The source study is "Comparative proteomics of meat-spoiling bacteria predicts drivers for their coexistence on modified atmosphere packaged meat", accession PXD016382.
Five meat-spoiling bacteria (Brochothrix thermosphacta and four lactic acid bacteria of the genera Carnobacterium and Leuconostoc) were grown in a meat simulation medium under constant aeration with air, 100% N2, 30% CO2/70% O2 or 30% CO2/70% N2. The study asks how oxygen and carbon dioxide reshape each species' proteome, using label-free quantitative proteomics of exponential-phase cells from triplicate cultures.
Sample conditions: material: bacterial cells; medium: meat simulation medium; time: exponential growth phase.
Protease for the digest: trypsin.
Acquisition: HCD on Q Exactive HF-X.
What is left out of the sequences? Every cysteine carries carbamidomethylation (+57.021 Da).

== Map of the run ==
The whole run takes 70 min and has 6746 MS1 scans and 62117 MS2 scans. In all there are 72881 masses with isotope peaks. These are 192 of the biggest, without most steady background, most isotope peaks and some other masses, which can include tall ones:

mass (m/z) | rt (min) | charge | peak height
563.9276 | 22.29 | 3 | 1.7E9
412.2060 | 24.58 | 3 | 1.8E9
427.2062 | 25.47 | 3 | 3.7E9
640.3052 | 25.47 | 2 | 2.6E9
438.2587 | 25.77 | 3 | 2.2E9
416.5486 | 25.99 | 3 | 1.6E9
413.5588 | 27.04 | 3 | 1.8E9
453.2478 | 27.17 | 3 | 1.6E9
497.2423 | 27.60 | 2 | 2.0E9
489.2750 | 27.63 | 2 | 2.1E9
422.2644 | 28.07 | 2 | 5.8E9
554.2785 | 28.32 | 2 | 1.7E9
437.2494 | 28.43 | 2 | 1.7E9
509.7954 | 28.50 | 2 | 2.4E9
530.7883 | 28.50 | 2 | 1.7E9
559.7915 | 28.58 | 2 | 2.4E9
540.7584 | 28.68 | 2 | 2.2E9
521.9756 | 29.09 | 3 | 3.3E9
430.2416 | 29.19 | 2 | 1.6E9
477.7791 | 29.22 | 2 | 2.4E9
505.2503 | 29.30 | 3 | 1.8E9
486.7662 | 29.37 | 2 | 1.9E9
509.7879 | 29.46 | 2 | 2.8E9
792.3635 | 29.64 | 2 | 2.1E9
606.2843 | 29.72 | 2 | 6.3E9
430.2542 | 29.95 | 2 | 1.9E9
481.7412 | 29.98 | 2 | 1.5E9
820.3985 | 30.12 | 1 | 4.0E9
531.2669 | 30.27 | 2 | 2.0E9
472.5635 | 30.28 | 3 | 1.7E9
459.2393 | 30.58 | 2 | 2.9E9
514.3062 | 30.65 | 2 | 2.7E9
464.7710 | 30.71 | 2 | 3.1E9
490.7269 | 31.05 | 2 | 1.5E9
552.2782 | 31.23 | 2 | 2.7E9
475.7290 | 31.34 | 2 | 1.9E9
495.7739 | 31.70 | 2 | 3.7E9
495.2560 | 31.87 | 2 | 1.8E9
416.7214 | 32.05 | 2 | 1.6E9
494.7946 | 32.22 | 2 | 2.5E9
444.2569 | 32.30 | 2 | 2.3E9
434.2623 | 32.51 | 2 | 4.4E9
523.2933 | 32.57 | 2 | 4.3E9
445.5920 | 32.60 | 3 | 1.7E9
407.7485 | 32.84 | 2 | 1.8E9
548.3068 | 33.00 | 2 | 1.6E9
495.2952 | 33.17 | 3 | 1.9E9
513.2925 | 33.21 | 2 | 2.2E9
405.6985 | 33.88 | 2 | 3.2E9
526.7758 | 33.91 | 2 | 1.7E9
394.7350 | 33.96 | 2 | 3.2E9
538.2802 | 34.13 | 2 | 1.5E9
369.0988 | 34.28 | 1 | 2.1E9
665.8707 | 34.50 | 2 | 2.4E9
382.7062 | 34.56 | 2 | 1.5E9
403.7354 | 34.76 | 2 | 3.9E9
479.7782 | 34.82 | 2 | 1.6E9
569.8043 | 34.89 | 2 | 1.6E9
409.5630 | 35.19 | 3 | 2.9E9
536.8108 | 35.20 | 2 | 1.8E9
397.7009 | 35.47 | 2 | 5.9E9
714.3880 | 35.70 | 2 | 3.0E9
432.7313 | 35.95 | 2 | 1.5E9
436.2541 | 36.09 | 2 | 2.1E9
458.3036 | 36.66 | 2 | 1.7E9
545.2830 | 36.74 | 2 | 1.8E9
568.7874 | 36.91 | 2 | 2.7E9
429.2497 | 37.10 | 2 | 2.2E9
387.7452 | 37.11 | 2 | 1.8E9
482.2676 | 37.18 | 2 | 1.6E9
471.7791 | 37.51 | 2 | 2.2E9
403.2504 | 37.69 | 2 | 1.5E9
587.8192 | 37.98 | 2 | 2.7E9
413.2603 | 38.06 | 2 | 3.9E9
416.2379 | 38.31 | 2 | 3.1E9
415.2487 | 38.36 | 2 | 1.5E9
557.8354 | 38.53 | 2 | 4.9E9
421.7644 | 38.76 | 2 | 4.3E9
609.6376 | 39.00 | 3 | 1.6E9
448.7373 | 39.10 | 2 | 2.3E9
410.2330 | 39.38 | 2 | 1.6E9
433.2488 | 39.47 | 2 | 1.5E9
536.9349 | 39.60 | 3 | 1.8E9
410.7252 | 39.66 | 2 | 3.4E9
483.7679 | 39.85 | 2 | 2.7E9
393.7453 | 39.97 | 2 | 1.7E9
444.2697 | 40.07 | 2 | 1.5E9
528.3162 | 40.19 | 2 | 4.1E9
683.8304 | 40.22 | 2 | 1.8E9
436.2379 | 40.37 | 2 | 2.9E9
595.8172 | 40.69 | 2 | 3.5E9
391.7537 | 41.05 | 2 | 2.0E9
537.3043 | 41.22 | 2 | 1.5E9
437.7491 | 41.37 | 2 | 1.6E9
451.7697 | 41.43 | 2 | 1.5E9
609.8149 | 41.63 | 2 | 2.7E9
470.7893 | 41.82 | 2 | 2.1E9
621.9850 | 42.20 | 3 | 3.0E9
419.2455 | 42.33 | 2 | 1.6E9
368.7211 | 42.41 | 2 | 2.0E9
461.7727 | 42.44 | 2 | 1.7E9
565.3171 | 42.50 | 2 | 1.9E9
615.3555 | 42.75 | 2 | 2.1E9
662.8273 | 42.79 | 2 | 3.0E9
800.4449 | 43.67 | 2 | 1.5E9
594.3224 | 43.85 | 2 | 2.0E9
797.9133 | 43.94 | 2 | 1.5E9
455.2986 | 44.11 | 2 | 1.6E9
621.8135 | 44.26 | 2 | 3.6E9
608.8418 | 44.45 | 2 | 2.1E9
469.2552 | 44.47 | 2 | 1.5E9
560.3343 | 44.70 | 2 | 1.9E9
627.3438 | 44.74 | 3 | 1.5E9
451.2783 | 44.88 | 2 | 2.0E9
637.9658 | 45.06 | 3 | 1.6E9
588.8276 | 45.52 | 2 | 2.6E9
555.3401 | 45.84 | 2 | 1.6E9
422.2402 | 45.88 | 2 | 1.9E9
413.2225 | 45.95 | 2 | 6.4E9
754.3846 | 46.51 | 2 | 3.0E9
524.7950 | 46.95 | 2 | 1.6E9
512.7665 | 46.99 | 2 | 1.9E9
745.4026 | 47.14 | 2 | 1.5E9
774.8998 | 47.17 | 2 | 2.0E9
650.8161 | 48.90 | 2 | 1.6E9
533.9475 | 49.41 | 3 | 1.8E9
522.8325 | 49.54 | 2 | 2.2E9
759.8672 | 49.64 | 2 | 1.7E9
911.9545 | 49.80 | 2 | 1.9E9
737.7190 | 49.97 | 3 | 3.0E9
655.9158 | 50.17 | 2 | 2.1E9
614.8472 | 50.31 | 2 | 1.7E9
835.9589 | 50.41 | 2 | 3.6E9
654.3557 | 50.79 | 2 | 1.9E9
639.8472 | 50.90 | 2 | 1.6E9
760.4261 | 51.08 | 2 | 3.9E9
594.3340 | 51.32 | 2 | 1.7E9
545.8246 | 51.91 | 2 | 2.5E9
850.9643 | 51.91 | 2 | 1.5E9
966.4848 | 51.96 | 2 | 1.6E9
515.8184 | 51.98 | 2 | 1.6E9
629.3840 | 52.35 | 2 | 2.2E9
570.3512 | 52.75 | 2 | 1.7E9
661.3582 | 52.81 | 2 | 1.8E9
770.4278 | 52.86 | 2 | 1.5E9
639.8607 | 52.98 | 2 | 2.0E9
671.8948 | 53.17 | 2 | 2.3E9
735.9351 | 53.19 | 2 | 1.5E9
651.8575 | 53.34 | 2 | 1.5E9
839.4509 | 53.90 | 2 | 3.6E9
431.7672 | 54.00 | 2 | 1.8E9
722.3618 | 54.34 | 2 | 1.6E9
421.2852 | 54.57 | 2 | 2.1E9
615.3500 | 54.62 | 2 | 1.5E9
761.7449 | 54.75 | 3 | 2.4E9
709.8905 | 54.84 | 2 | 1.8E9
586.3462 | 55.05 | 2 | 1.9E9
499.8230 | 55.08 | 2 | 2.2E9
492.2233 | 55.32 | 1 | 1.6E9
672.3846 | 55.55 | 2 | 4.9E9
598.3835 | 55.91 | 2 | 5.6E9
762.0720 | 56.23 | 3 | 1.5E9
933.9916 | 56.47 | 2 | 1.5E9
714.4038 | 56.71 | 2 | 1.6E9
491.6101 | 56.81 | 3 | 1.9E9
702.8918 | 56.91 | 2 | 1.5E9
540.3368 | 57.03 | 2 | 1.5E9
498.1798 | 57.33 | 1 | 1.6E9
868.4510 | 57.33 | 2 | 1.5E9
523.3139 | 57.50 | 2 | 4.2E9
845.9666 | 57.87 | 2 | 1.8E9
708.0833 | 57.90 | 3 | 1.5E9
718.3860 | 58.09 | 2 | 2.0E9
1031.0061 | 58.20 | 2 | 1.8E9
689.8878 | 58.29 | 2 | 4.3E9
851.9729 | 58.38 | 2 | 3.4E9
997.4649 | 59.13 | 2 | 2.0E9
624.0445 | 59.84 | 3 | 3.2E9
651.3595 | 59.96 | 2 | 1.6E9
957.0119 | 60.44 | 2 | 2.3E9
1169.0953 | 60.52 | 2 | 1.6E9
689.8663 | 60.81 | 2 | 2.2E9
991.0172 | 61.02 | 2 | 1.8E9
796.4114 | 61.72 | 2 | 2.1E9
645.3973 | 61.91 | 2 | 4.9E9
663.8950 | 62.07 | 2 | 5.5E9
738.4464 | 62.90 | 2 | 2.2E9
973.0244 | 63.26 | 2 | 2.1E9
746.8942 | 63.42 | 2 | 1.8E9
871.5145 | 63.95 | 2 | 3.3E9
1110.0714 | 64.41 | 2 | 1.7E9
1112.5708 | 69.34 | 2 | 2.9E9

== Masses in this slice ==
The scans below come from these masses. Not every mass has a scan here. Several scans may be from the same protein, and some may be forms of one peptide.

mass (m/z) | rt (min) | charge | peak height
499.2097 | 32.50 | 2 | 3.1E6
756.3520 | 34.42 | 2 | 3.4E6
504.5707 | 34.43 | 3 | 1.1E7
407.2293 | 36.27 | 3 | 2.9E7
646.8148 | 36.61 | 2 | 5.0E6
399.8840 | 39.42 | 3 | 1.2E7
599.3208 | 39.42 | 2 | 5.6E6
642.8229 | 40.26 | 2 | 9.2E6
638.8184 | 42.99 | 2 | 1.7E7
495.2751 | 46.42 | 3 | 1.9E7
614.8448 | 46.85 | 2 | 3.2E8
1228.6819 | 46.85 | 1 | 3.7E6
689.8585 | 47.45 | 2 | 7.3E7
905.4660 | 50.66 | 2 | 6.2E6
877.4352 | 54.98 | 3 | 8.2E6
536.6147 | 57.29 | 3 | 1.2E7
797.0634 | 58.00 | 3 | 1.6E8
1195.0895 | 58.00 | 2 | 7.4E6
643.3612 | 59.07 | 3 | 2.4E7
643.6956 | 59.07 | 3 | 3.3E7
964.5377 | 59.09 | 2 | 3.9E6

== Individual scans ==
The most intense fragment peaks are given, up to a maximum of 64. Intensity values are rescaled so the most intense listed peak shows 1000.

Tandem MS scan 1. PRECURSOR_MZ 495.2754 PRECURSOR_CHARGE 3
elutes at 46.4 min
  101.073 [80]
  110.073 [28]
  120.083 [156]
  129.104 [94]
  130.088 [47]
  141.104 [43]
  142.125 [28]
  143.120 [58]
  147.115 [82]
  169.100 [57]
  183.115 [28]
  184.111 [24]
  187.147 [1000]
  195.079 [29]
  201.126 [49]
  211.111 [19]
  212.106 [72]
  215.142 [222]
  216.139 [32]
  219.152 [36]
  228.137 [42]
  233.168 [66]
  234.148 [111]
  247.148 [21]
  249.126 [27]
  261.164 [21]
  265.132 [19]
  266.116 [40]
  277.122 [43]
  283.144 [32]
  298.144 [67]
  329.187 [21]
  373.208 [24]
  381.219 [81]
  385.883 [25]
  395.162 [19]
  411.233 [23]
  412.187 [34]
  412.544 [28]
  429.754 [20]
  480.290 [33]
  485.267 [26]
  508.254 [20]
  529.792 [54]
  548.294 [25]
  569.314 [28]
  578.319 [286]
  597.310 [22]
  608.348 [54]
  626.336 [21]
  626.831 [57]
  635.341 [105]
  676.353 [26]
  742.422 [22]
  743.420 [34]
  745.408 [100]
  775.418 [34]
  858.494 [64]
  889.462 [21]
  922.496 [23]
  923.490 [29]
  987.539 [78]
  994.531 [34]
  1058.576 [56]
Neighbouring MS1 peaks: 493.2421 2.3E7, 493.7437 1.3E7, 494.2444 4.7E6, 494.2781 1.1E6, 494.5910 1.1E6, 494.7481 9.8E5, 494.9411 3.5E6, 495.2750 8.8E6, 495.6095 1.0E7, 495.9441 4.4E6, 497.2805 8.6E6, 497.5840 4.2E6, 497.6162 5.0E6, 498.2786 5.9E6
Candidate peptides: {"TLNPAELHQVFSK": "99%"}
Peak annotations:
147.115: y1
234.148: y2
381.219: y3
480.290: y4
608.348: y5
745.408: y6
373.208: y6^2
858.494: y7
429.754: y7^2
987.539: y8
1058.576: y9
529.792: y9^2
578.319: y10^2
385.883: y10^3
635.341: y11^2
215.142: b2
329.187: b3
129.104: y1-H2O
130.088: y1-NH3
216.139: y2-H2O
485.267: y8-H2O^2
569.314: y10-H2O^2
626.336: y11-H2O^2
626.831: y11-NH3^2
187.147: a2
141.104: internal-PA-CO
169.100: internal-PA
184.111: internal-NP-CO
212.106: internal-NP
219.152: internal-VF-CO
228.137: internal-LN
247.148: internal-VF
283.144: internal-NPA
298.144: internal-PAE
411.233: internal-PAEL
412.187: internal-NPAE
548.294: internal-PAELH
676.353: internal-PAELHQ
101.073: imm. Q
110.073: imm. H
120.083: imm. F

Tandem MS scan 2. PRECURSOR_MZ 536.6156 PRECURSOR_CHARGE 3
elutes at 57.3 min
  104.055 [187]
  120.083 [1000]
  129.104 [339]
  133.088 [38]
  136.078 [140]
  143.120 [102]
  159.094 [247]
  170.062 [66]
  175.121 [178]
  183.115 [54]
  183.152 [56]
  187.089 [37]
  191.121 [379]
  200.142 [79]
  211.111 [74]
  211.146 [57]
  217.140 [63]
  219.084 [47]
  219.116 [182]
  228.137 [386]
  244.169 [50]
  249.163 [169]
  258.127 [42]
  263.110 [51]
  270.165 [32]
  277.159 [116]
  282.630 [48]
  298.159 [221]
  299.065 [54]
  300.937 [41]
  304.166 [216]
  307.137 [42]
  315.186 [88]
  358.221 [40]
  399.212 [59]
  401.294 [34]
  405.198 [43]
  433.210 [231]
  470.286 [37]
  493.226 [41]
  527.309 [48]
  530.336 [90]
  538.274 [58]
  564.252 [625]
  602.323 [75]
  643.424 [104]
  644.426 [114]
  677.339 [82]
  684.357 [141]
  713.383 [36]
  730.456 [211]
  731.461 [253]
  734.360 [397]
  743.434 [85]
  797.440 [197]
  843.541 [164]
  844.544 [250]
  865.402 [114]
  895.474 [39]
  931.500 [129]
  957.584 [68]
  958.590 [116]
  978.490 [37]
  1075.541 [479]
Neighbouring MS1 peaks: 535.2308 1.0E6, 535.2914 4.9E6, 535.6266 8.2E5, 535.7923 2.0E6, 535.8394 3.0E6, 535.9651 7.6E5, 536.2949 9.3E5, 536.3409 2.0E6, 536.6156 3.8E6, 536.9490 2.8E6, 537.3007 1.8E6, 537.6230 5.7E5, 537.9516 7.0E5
Candidate peptides: {"FAWKPLMGIMEER": "99%"}
Peak annotations:
175.121: y1
304.166: y2
433.210: y3
564.252: y4
282.630: y4^2
677.339: y5
734.360: y6
865.402: y7
978.490: y8
1075.541: y9
538.274: y9^2
602.323: y10^2
219.116: b2
405.198: b3
743.434: b6
931.500: b8
191.121: a2
183.152: internal-PL-CO
211.146: internal-PL
258.127: internal-AW
315.186: internal-WK
399.212: internal-PLMG
470.286: internal-KPLM
104.055: imm. M
120.083: imm. F
159.094: imm. W
Likely interfering peptide: INLSIELLR, 2+, precursor 535.84. Ions: b2 228.137, y3 401.294, y4 530.336, y5 643.424, y6 730.456, y7 843.541, y8 957.584

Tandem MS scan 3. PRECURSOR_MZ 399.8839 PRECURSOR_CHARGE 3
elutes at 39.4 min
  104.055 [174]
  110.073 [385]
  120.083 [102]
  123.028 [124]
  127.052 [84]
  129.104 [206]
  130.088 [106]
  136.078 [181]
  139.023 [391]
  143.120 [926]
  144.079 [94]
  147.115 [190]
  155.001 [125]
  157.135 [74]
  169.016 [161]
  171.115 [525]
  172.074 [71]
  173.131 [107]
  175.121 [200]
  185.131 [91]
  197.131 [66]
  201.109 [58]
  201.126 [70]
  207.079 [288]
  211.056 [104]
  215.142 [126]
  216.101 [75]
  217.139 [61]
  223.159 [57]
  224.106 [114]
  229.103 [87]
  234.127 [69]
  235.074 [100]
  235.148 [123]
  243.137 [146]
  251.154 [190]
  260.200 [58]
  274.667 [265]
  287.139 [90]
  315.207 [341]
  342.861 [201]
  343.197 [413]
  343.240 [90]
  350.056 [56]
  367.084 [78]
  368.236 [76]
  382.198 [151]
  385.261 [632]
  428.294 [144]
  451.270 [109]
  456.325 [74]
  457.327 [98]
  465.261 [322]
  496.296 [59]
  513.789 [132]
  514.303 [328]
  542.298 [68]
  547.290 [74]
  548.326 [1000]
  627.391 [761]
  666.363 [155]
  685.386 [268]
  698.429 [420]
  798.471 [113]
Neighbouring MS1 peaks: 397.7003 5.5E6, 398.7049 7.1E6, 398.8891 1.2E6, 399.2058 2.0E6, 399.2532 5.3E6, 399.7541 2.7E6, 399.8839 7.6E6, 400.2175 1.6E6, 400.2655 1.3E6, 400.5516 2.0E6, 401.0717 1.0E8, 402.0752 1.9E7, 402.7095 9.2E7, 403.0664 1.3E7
Candidate peptides: {"NGPMLHPYLR": "99%"}
Peak annotations:
175.121: y1
451.270: y3
548.326: y4
274.667: y4^2
685.386: y5
343.197: y5^2
798.471: y6
465.261: y7^2
513.789: y8^2
342.861: y8^3
542.298: y9^2
172.074: b2
144.079: a2
382.198: internal-MLH
104.055: imm. M
110.073: imm. H
136.078: imm. Y

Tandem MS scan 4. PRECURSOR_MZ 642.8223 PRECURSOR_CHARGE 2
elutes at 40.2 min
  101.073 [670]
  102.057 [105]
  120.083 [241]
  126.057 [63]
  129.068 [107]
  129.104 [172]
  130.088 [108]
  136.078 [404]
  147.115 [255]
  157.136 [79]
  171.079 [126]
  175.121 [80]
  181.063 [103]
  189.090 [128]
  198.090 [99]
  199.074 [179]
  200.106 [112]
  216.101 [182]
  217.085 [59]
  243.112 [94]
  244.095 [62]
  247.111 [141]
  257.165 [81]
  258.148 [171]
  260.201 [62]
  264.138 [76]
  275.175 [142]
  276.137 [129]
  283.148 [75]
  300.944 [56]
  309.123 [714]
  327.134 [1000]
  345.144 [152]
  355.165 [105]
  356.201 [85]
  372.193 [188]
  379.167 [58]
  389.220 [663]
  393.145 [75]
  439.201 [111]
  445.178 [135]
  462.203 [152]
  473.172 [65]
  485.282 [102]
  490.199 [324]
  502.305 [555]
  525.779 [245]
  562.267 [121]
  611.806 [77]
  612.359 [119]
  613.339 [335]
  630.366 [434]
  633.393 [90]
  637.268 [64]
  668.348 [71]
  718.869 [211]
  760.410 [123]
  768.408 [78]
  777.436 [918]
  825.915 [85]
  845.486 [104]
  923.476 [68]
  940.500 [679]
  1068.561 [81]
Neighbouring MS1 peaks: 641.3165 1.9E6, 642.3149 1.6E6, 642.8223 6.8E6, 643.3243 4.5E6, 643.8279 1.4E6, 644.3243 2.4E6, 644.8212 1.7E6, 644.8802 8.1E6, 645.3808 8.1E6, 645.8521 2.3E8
Candidate peptides: {"ESQYFQLNQK": "99%"}
Peak annotations:
147.115: y1
275.175: y2
389.220: y3
502.305: y4
630.366: y5
777.436: y6
940.500: y7
1068.561: y8
217.085: b2
345.144: b3
129.104: y1-H2O
130.088: y1-NH3
257.165: y2-H2O
258.148: y2-NH3
372.193: y3-NH3
485.282: y4-NH3
613.339: y5-NH3
760.410: y6-NH3
923.476: y7-NH3
199.074: b2-H2O
327.134: b3-H2O
490.199: b4-H2O
637.268: b5-H2O
102.057: a1
189.090: a2
198.090: internal-SQ-H2O
216.101: internal-SQ
243.112: internal-NQ
276.137: internal-FQ
379.167: internal-SQY
439.201: internal-QYF
101.073: imm. Q
120.083: imm. F
136.078: imm. Y

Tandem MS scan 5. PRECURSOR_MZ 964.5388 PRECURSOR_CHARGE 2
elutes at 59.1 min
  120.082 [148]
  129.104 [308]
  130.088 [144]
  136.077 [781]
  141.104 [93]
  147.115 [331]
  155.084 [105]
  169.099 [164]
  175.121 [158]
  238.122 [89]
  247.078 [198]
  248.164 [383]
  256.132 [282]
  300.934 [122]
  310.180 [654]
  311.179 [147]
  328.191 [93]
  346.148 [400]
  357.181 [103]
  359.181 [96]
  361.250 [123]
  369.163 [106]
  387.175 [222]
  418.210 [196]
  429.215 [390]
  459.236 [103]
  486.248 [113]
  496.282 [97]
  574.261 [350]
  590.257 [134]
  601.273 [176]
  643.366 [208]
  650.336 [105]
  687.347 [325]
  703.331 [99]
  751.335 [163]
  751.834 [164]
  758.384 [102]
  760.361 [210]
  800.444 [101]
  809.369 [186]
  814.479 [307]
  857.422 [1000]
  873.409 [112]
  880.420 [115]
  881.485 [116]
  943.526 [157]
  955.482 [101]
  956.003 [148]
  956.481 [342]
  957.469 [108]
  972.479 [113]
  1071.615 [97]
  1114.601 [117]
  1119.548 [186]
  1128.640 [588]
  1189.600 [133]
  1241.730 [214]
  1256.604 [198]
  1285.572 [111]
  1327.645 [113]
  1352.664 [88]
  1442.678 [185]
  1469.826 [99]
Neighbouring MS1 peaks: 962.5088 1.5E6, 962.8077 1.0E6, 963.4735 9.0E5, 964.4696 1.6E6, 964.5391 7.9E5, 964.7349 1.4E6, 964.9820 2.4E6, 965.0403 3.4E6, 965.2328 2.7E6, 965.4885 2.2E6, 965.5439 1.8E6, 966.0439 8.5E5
Candidate peptides: {"MDVIDLIGKEPENLITK": "99%"}
Peak annotations:
147.115: y1
248.164: y2
361.250: y3
814.479: y7
943.526: y8
1071.615: y9
1128.640: y10
1241.730: y11
247.078: b2
346.148: b3
459.236: b4
574.261: b5
687.347: b6
1114.601: b10
129.104: y1-H2O
130.088: y1-NH3
328.191: internal-DVI
357.181: internal-ENL
Likely interfering peptide: ALQEAHPDVDIYVASLDEKLDENGYIVPGLGDAGDR, 4+, precursor 964.49. Ions: y1 175.121, y4 418.210, y6 590.257, b6 650.336, y9 857.422, b11 1189.600, b12 1352.664

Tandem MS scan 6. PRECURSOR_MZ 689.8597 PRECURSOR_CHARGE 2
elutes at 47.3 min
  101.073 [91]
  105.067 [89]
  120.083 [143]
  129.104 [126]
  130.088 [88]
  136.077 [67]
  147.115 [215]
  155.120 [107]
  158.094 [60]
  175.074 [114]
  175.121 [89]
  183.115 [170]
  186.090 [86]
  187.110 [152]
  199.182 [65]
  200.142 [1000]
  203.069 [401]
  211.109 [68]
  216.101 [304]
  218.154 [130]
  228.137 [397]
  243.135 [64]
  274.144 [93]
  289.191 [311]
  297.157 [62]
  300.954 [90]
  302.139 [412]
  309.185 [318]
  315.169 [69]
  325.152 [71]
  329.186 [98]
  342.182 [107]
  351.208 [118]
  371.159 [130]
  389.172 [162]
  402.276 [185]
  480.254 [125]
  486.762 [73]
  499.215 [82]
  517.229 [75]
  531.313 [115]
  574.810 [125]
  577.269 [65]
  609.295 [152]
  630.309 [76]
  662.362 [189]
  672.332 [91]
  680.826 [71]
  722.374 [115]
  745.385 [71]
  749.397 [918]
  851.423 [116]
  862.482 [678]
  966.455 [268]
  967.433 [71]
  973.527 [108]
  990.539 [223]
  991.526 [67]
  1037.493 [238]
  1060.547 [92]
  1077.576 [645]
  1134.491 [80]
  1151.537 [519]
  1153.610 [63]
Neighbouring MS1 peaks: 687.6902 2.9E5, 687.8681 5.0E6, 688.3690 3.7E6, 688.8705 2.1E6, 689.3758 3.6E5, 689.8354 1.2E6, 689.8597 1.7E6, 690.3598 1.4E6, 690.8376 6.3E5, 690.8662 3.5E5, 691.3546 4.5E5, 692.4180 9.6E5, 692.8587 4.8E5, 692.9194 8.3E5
Candidate peptides: {"SDVSQLSMEIAAK": "99%"}
Peak annotations:
147.115: y1
218.154: y2
289.191: y3
402.276: y4
662.362: y6
749.397: y7
862.482: y8
990.539: y9
1077.576: y10
203.069: b2
302.139: b3
389.172: b4
517.229: b5
129.104: y1-H2O
130.088: y1-NH3
200.142: y2-H2O
1060.547: y10-NH3
371.159: b4-H2O
175.074: a2
274.144: a3
187.110: internal-VS
216.101: internal-SQ
243.135: internal-EI
297.157: internal-VSQ-H2O
315.169: internal-VSQ
329.186: internal-SQL
101.073: imm. Q
Likely interfering peptide: NLNADEIEEGFK, 2+, precursor 689.84. Ions: b2 228.137, b3 342.182, y3 351.208, y4 480.254, y5 609.295, y7 851.423, y8 966.455, y9 1037.493, y10 1151.537

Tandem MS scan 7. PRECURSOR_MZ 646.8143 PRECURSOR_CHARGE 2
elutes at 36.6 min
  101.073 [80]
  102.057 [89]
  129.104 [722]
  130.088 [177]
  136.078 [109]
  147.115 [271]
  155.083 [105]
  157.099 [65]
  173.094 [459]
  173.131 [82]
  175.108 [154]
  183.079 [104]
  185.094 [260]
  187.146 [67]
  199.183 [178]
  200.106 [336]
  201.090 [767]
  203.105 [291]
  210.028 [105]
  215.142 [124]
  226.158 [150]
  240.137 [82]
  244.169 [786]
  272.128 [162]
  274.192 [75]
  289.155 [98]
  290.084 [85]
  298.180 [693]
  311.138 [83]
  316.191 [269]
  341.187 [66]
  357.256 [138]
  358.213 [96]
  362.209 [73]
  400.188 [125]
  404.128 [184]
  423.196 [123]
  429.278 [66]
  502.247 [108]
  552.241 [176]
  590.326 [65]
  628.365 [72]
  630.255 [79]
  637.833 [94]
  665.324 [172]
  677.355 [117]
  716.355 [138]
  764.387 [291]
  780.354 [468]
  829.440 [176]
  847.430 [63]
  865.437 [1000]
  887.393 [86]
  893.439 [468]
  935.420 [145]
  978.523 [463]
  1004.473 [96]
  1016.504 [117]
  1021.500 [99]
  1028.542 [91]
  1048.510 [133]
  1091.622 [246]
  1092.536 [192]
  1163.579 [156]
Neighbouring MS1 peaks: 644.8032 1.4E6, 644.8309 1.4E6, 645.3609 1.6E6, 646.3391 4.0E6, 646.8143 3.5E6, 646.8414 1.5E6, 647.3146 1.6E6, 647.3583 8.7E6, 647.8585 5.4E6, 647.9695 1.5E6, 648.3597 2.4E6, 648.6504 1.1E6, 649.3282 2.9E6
Candidate peptides: {"AEAQLDIEM(ox)EK": "99%"}
Peak annotations:
147.115: y1
423.196: y3
552.241: y4
665.324: y5
780.354: y6
893.439: y7
1021.500: y8
1092.536: y9
201.090: b2
272.128: b3
400.188: b4
129.104: y1-H2O
130.088: y1-NH3
716.355: y6-CH4SO
829.440: y7-CH4SO
1004.473: y8-NH3
502.247: y8-H2O^2
1028.542: y9-CH4SO
183.079: b2-H2O
173.094: a2
101.073: imm. Q
102.057: imm. E
Likely interfering peptide: KFEDNSVDLPK, 2+, precursor 646.34. Ions: y2 244.169, y3 357.256, b8 935.420, y9 1016.504, b9 1048.510, y10 1163.579

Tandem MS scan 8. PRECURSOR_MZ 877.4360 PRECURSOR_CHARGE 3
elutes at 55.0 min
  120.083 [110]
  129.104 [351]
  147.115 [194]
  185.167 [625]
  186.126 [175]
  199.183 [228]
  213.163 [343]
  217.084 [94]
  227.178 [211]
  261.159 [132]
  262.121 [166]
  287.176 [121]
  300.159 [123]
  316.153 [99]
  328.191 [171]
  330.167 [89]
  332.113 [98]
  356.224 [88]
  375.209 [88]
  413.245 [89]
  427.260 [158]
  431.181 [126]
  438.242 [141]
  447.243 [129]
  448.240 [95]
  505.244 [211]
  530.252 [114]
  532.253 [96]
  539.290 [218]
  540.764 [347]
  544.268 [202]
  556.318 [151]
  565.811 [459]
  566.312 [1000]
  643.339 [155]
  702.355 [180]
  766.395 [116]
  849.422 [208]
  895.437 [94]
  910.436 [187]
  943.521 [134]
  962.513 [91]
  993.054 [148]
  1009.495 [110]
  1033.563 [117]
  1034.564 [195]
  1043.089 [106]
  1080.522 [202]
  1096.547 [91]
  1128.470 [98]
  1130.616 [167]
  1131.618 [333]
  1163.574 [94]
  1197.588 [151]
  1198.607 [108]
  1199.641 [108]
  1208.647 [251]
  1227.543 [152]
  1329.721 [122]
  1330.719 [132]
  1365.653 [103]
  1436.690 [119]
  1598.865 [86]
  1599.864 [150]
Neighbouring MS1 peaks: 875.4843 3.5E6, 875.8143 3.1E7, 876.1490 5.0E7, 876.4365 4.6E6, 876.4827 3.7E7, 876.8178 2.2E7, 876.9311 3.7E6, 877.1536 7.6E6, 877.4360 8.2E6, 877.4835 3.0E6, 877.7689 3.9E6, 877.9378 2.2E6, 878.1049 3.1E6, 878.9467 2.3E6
Candidate peptides: {"NSHTINVENALADSNSIFYTYQK with an M+1 precursor": "99%"}
Peak annotations:
147.115: y1
438.242: y3
539.290: y4
702.355: y5
849.422: y6
962.513: y7
1365.653: y11
1436.690: y12
766.395: b7
895.437: b8
505.244: b9^2
1080.522: b10
540.764: b10^2
129.104: y1-H2O
532.253: b10-NH3^2
300.159: internal-LAD
120.083: imm. F

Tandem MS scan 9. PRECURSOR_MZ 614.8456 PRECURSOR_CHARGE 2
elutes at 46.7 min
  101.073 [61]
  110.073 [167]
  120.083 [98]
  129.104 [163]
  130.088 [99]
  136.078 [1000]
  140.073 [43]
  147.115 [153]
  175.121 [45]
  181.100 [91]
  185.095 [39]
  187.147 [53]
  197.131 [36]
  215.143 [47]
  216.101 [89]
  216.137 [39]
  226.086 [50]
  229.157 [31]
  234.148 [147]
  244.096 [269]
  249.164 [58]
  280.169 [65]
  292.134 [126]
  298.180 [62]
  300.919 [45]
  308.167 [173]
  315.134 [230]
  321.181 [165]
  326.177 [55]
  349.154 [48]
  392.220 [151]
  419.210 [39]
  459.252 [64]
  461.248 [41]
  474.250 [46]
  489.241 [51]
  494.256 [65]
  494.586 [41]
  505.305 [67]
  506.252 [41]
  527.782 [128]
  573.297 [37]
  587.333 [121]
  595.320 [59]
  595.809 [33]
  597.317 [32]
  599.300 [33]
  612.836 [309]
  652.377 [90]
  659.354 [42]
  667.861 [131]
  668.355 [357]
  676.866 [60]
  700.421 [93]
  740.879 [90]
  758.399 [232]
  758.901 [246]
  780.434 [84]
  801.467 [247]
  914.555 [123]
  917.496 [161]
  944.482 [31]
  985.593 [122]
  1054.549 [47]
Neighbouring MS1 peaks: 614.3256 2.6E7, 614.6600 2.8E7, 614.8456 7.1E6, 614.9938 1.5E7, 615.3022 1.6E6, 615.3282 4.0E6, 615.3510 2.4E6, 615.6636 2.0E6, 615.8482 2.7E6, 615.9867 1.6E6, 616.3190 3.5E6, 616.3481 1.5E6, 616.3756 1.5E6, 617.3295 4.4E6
Candidate peptides: {"NEALTILNNAR": "99%"}
Peak annotations:
175.121: y1
474.250: y4
587.333: y5
700.421: y6
801.467: y7
914.555: y8
985.593: y9
244.096: b2
315.134: b3
226.086: b2-H2O
216.101: a2

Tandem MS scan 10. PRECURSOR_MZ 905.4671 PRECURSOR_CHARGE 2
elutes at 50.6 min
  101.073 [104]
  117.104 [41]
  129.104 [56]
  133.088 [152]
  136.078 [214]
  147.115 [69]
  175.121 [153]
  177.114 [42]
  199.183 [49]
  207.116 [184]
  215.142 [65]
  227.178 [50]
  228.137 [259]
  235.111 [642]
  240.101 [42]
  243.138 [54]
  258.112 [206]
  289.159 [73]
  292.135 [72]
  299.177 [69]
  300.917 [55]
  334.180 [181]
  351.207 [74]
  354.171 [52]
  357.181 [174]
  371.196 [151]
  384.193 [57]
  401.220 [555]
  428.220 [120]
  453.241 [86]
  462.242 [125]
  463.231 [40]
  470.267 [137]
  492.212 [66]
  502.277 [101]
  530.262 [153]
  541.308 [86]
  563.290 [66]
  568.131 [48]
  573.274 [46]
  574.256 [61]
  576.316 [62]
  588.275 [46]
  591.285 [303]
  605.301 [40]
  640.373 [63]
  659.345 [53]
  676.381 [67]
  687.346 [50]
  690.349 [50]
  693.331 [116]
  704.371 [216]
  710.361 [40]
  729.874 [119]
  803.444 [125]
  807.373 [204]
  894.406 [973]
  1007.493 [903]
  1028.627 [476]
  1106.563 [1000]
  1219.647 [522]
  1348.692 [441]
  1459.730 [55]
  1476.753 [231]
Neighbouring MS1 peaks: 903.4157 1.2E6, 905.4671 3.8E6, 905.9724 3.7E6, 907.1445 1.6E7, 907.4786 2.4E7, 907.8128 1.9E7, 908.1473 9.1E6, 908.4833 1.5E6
Candidate peptides: {"YAVQEIVISNYEPER": "99%"}
Peak annotations:
175.121: y1
401.220: y3
530.262: y4
693.331: y5
807.373: y6
894.406: y7
1007.493: y8
1106.563: y9
1219.647: y10
1348.692: y11
1476.753: y12
235.111: b2
334.180: b3
462.242: b4
591.285: b5
704.371: b6
803.444: b7
384.193: y3-NH3
1459.730: y12-NH3
729.874: y12-H2O^2
573.274: b5-H2O
574.256: b5-NH3
687.346: b6-NH3
207.116: a2
563.290: a5
215.142: internal-EI-CO
228.137: internal-VQ
240.101: internal-QE-H2O
243.138: internal-EI
258.112: internal-QE
299.177: internal-AVQ
357.181: internal-VQE
371.196: internal-QEI
428.220: internal-AVQE
470.267: internal-VQEI
101.073: imm. Q
136.078: imm. Y

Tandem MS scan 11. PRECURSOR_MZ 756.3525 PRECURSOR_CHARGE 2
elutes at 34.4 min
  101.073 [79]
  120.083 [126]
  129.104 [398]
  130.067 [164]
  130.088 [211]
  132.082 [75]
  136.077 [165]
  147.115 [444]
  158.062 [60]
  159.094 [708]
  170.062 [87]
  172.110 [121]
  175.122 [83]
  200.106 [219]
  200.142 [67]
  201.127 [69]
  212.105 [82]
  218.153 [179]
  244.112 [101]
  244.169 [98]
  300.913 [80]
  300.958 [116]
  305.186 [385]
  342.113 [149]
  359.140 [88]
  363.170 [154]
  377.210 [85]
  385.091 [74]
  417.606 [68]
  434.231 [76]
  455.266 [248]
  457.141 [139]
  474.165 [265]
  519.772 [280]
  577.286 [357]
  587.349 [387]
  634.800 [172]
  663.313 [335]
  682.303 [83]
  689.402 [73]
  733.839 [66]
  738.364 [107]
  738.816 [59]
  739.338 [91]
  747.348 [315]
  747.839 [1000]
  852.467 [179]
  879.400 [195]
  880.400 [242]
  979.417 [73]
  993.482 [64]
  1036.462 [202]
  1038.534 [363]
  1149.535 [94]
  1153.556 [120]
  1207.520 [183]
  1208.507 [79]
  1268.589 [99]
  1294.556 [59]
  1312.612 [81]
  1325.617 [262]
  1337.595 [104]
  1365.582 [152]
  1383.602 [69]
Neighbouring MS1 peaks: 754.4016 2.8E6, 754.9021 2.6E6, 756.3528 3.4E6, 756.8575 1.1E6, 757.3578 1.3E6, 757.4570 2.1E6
Candidate peptides: {"WGDDGEYRVESAK": "99%"}
Peak annotations:
147.115: y1
218.153: y2
305.186: y3
434.231: y4
689.402: y6
852.467: y7
1038.534: y9
519.772: y9^2
1153.556: y10
577.286: y10^2
1268.589: y11
634.800: y11^2
1325.617: y12
663.313: y12^2
244.112: b2
359.140: b3
474.165: b4
1207.520: b10
1294.556: b11
1365.582: b12
129.104: y1-H2O
130.088: y1-NH3
200.142: y2-H2O
201.127: y2-NH3
1337.595: a12
747.348: p-H2O^2
747.839: p-NH3^2
136.077: imm. Y
159.094: imm. W

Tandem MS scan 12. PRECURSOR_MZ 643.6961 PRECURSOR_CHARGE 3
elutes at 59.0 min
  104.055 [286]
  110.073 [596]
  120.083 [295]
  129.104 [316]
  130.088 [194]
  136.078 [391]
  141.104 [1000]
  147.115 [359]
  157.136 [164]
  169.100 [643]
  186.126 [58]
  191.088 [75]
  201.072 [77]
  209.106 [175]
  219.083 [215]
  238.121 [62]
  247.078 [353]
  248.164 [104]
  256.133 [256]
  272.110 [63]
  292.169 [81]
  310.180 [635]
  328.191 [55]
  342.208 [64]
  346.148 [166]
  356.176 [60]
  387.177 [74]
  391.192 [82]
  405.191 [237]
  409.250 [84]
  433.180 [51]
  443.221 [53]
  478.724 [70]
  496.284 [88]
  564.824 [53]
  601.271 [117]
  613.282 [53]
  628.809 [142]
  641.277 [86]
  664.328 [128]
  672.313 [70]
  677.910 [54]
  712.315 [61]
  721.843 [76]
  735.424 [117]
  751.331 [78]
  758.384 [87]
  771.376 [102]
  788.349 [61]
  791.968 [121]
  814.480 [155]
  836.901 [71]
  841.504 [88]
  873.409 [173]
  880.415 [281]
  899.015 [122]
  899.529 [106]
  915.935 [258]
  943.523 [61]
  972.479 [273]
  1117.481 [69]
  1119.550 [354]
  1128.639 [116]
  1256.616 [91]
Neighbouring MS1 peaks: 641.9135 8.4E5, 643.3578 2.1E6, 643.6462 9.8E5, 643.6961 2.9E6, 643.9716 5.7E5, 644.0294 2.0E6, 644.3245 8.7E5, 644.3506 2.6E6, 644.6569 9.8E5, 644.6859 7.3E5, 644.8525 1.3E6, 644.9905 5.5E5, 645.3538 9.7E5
Candidate peptides: {"MDVIDLIGKEPENLITK with an M+1 precursor": "99%"}
Peak annotations:
147.115: y1
248.164: y2
814.480: y7
943.523: y8
1128.639: y10
564.824: y10^2
677.910: y12^2
735.424: y13^2
791.968: y14^2
841.504: y15^2
899.015: y16^2
247.078: b2
346.148: b3
129.104: y1-H2O
130.088: y1-NH3
219.083: a2
328.191: internal-DVI
342.208: internal-IDL
443.221: internal-DVID
104.055: imm. M

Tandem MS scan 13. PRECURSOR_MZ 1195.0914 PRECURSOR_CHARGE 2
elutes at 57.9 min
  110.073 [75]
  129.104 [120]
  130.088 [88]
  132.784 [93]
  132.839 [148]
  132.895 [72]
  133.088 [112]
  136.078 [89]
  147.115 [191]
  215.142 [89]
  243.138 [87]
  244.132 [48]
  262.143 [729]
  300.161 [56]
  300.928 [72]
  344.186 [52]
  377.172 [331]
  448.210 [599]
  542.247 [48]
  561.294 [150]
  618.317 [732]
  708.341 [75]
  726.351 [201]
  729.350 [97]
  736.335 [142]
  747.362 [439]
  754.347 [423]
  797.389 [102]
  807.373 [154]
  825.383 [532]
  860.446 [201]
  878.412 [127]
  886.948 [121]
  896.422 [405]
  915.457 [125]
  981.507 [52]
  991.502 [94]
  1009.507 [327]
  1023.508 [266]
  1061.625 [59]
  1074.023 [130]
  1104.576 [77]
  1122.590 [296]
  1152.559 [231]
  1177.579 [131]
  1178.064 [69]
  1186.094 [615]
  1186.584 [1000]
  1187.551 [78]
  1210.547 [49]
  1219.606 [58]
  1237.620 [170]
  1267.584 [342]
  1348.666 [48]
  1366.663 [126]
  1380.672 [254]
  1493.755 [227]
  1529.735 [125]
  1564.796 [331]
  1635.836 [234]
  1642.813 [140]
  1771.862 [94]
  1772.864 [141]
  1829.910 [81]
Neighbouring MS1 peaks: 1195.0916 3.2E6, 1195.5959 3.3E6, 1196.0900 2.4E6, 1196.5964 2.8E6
Candidate peptides: {"ELTSEGHAALIDEYIEGLADDK": "99%"}
Peak annotations:
147.115: y1
262.143: y2
377.172: y3
448.210: y4
561.294: y5
618.317: y6
747.362: y7
860.446: y8
1023.508: y9
1152.559: y10
1267.584: y11
1380.672: y12
1493.755: y13
1564.796: y14
1635.836: y15
886.948: y16^2
1829.910: y17
915.457: y17^2
1074.023: y20^2
243.138: b2
344.186: b3
754.347: b7
825.383: b8
896.422: b9
1009.507: b10
1122.590: b11
1237.620: b12
1366.663: b13
1529.735: b14
1642.813: b15
1771.862: b16
129.104: y1-H2O
130.088: y1-NH3
244.132: y2-H2O
729.350: y7-H2O
542.247: b5-H2O
736.335: b7-H2O
807.373: b8-H2O
878.412: b9-H2O
991.502: b10-H2O
1104.576: b11-H2O
1219.606: b12-H2O
1348.666: b13-H2O
215.142: a2
726.351: a7
797.389: a8
981.507: a10
1186.094: p-H2O^2
1186.584: p-NH3^2
300.161: internal-IEG
110.073: imm. H
136.078: imm. Y
1772.864: b16 13C

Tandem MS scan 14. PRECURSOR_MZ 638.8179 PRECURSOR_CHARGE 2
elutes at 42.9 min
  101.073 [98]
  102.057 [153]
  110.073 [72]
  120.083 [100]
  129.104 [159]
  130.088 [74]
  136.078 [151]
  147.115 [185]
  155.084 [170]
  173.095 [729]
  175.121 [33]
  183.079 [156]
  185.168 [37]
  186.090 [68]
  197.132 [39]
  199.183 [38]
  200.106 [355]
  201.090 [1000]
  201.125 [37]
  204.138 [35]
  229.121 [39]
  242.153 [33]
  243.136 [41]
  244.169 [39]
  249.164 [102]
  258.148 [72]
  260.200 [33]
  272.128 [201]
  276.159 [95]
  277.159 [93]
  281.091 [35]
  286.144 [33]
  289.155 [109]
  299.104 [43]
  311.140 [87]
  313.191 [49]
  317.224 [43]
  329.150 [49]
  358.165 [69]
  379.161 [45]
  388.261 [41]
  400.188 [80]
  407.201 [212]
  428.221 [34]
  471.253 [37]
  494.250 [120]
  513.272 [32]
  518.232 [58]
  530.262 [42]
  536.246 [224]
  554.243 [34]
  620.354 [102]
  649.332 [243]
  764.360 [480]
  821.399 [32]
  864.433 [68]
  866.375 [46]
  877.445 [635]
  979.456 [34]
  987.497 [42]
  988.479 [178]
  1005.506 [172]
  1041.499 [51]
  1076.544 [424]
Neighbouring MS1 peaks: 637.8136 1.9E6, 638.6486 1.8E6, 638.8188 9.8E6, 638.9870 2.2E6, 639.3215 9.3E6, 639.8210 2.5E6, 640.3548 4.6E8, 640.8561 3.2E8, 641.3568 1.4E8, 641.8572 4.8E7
Against scan 7, the neutral mass is about 15.99 Da lighter. Shared peaks include that scan's b2, b3, b4 and y1. Shifted by that mass: scan 7's y3 to 407.201, y4 to 536.246, y5 to 649.332, y6 to 764.360, y7 to 877.445.
Candidate peptides: {"AEAQLDIEMEK": "99%"}
Peak annotations:
147.115: y1
276.159: y2
407.201: y3
536.246: y4
649.332: y5
764.360: y6
877.445: y7
1005.506: y8
1076.544: y9
201.090: b2
272.128: b3
400.188: b4
513.272: b5
129.104: y1-H2O
130.088: y1-NH3
258.148: y2-H2O
518.232: y4-H2O
987.497: y8-H2O
988.479: y8-NH3
494.250: y8-H2O^2
530.262: y9-NH3^2
183.079: b2-H2O
173.095: a2
200.106: internal-AQ
201.125: internal-LD-CO
229.121: internal-LD
242.153: internal-QL
243.136: internal-IE
311.140: internal-EAQ-H2O
313.191: internal-AQL
329.150: internal-EAQ
358.165: internal-DIE
428.221: internal-AQLD
471.253: internal-LDIE
101.073: imm. Q
102.057: imm. E

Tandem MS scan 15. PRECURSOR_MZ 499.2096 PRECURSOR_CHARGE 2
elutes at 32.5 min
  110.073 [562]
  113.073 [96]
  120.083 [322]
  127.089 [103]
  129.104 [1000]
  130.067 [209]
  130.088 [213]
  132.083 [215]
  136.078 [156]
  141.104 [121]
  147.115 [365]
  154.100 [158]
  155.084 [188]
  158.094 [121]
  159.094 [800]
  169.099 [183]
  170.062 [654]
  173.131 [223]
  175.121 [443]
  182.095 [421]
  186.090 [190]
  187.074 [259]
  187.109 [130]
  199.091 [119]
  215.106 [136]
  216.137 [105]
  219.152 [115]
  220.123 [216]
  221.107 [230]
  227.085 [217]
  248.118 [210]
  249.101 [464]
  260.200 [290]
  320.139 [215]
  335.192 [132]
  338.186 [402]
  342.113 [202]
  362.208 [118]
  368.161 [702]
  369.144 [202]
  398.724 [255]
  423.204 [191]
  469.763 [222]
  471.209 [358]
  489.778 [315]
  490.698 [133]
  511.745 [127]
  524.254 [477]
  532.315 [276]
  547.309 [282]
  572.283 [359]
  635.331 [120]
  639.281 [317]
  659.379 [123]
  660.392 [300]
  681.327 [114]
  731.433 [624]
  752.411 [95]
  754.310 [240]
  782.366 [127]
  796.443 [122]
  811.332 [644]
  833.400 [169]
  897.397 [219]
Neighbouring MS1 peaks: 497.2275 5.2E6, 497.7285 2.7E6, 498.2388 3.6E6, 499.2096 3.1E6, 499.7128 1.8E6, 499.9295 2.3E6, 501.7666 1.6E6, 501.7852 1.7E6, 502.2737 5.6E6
Relative to scan 11, the neutral mass is about 514.29 Da lighter. Shifted by that mass: that scan's y6 to 175.121 (y1 here), y7 to 338.186 (y2 here), y9 to 524.254 (y4 here), y10 to 639.281 (y5 here), y11 to 754.310 (y6 here).
Candidate peptides: {"WGDDGEYR": "99%"}
Peak annotations:
175.121: y1
338.186: y2
524.254: y4
639.281: y5
754.310: y6
811.332: y7
158.094: y1-NH3
369.144: y6-NH3^2
490.698: p-NH3^2
136.078: imm. Y
159.094: imm. W

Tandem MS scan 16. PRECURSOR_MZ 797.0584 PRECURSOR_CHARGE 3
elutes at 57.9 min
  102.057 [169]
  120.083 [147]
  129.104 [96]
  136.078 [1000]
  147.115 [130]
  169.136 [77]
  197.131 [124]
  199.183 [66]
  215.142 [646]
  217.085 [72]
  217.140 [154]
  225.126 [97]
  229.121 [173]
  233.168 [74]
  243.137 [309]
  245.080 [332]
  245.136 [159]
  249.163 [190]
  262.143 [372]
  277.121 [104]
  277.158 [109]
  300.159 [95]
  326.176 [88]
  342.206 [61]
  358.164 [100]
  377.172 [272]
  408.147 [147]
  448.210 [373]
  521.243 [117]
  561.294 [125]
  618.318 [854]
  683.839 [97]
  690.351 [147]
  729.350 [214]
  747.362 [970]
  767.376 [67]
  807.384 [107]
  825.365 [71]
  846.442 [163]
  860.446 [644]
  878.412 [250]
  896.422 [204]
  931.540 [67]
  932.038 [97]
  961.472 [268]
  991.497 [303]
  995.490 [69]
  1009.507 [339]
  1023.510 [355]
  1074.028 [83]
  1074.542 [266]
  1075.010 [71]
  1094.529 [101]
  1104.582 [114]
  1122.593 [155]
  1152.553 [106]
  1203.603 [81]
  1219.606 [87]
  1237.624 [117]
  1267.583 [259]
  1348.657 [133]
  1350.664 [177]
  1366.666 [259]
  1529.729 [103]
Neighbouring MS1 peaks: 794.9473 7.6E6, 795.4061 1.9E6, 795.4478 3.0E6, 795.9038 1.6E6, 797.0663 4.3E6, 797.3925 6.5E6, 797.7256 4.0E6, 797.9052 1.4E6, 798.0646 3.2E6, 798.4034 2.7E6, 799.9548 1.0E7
Same neutral mass as scan 13, in a different charge state and at about the same time. Shared peaks include scan 13's y5, y6, y7, y8, y9, y10, y11 and y20^2.
Candidate peptides: {"ELTSEGHAALIDEYIEGLADDK": "90%"}
Peak annotations:
147.115: y1
262.143: y2
377.172: y3
448.210: y4
561.294: y5
618.318: y6
747.362: y7
860.446: y8
1023.510: y9
1152.553: y10
1267.583: y11
1074.028: y20^2
243.137: b2
896.422: b9
1009.507: b10
1122.593: b11
1237.624: b12
1366.666: b13
683.839: b13^2
1529.729: b14
129.104: y1-H2O
729.350: y7-H2O
225.126: b2-H2O
326.176: b3-H2O
878.412: b9-H2O
991.497: b10-H2O
1104.582: b11-H2O
1219.606: b12-H2O
1348.657: b13-H2O
102.057: a1
215.142: a2
217.085: internal-SE
229.121: internal-ID
245.080: internal-DE
249.163: internal-YI-CO
277.158: internal-YI
300.159: internal-IEG
342.206: internal-LID
358.164: internal-IDE
408.147: internal-DEY
136.078: imm. Y
Likely interfering peptide: IMFEIDGVSEEVAR, 2+, precursor 797.91. Ions: b2 245.136, y6 690.351, y8 846.442, y9 961.472, y11 1203.603, y12 1350.664

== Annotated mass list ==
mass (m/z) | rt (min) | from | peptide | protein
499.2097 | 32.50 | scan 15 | WGDDGEYR | Glucohydrolase (A0A7Z8D096)
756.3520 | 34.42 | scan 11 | WGDDGEYRVESAK | Glucohydrolase (A0A7Z8D096)
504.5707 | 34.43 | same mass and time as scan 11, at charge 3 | WGDDGEYRVESAK | Glucohydrolase (A0A7Z8D096)
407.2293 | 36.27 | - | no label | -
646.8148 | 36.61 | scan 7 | AEAQLDIEM(ox)EK | atpF
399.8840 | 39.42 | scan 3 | NGPMLHPYLR | Glucohydrolase (A0A7Z8D096)
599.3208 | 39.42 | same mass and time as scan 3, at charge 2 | NGPMLHPYLR | Glucohydrolase (A0A7Z8D096)
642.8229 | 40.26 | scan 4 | ESQYFQLNQK | Glucohydrolase (A0A7Z8D096)
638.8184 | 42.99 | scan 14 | AEAQLDIEMEK | atpF
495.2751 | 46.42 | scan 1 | TLNPAELHQVFSK | Glucohydrolase (A0A7Z8D096)
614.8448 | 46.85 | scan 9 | NEALTILNNAR | atpF
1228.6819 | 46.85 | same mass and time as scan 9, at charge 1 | NEALTILNNAR | atpF
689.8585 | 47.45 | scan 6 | SDVSQLSMEIAAK | atpF
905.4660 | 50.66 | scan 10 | YAVQEIVISNYEPER | Glucohydrolase (A0A7Z8D096)
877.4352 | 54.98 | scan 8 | NSHTINVENALADSNSIFYTYQK with an M+1 precursor | Glucohydrolase (A0A7Z8D096)
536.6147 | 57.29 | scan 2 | FAWKPLMGIMEER | atpF
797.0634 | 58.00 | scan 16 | ELTSEGHAALIDEYIEGLADDK | atpF
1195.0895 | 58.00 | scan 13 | ELTSEGHAALIDEYIEGLADDK | atpF
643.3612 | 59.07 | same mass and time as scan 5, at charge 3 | MDVIDLIGKEPENLITK | Glucohydrolase (A0A7Z8D096)
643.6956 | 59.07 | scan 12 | MDVIDLIGKEPENLITK with an M+1 precursor | Glucohydrolase (A0A7Z8D096)
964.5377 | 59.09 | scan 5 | MDVIDLIGKEPENLITK | Glucohydrolase (A0A7Z8D096)

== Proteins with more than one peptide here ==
- Scans 1, 3, 4, 5, 8, 10, 11, 12 and 15: 8 peptides of Glucohydrolase (CKN69_04520, A0A7Z8D096). These scans cover residues 193-219, 280-292, 319-331, 425-447 and 494-518 of its 536 residues.
- Scans 2, 6, 7, 9, 13, 14 and 16: 5 peptides of ATP synthase subunit b (atpF, A0A4R9CM30). These scans cover residues 32-44, 78-88, 111-121, 130-142 and 147-168 of its 168 residues.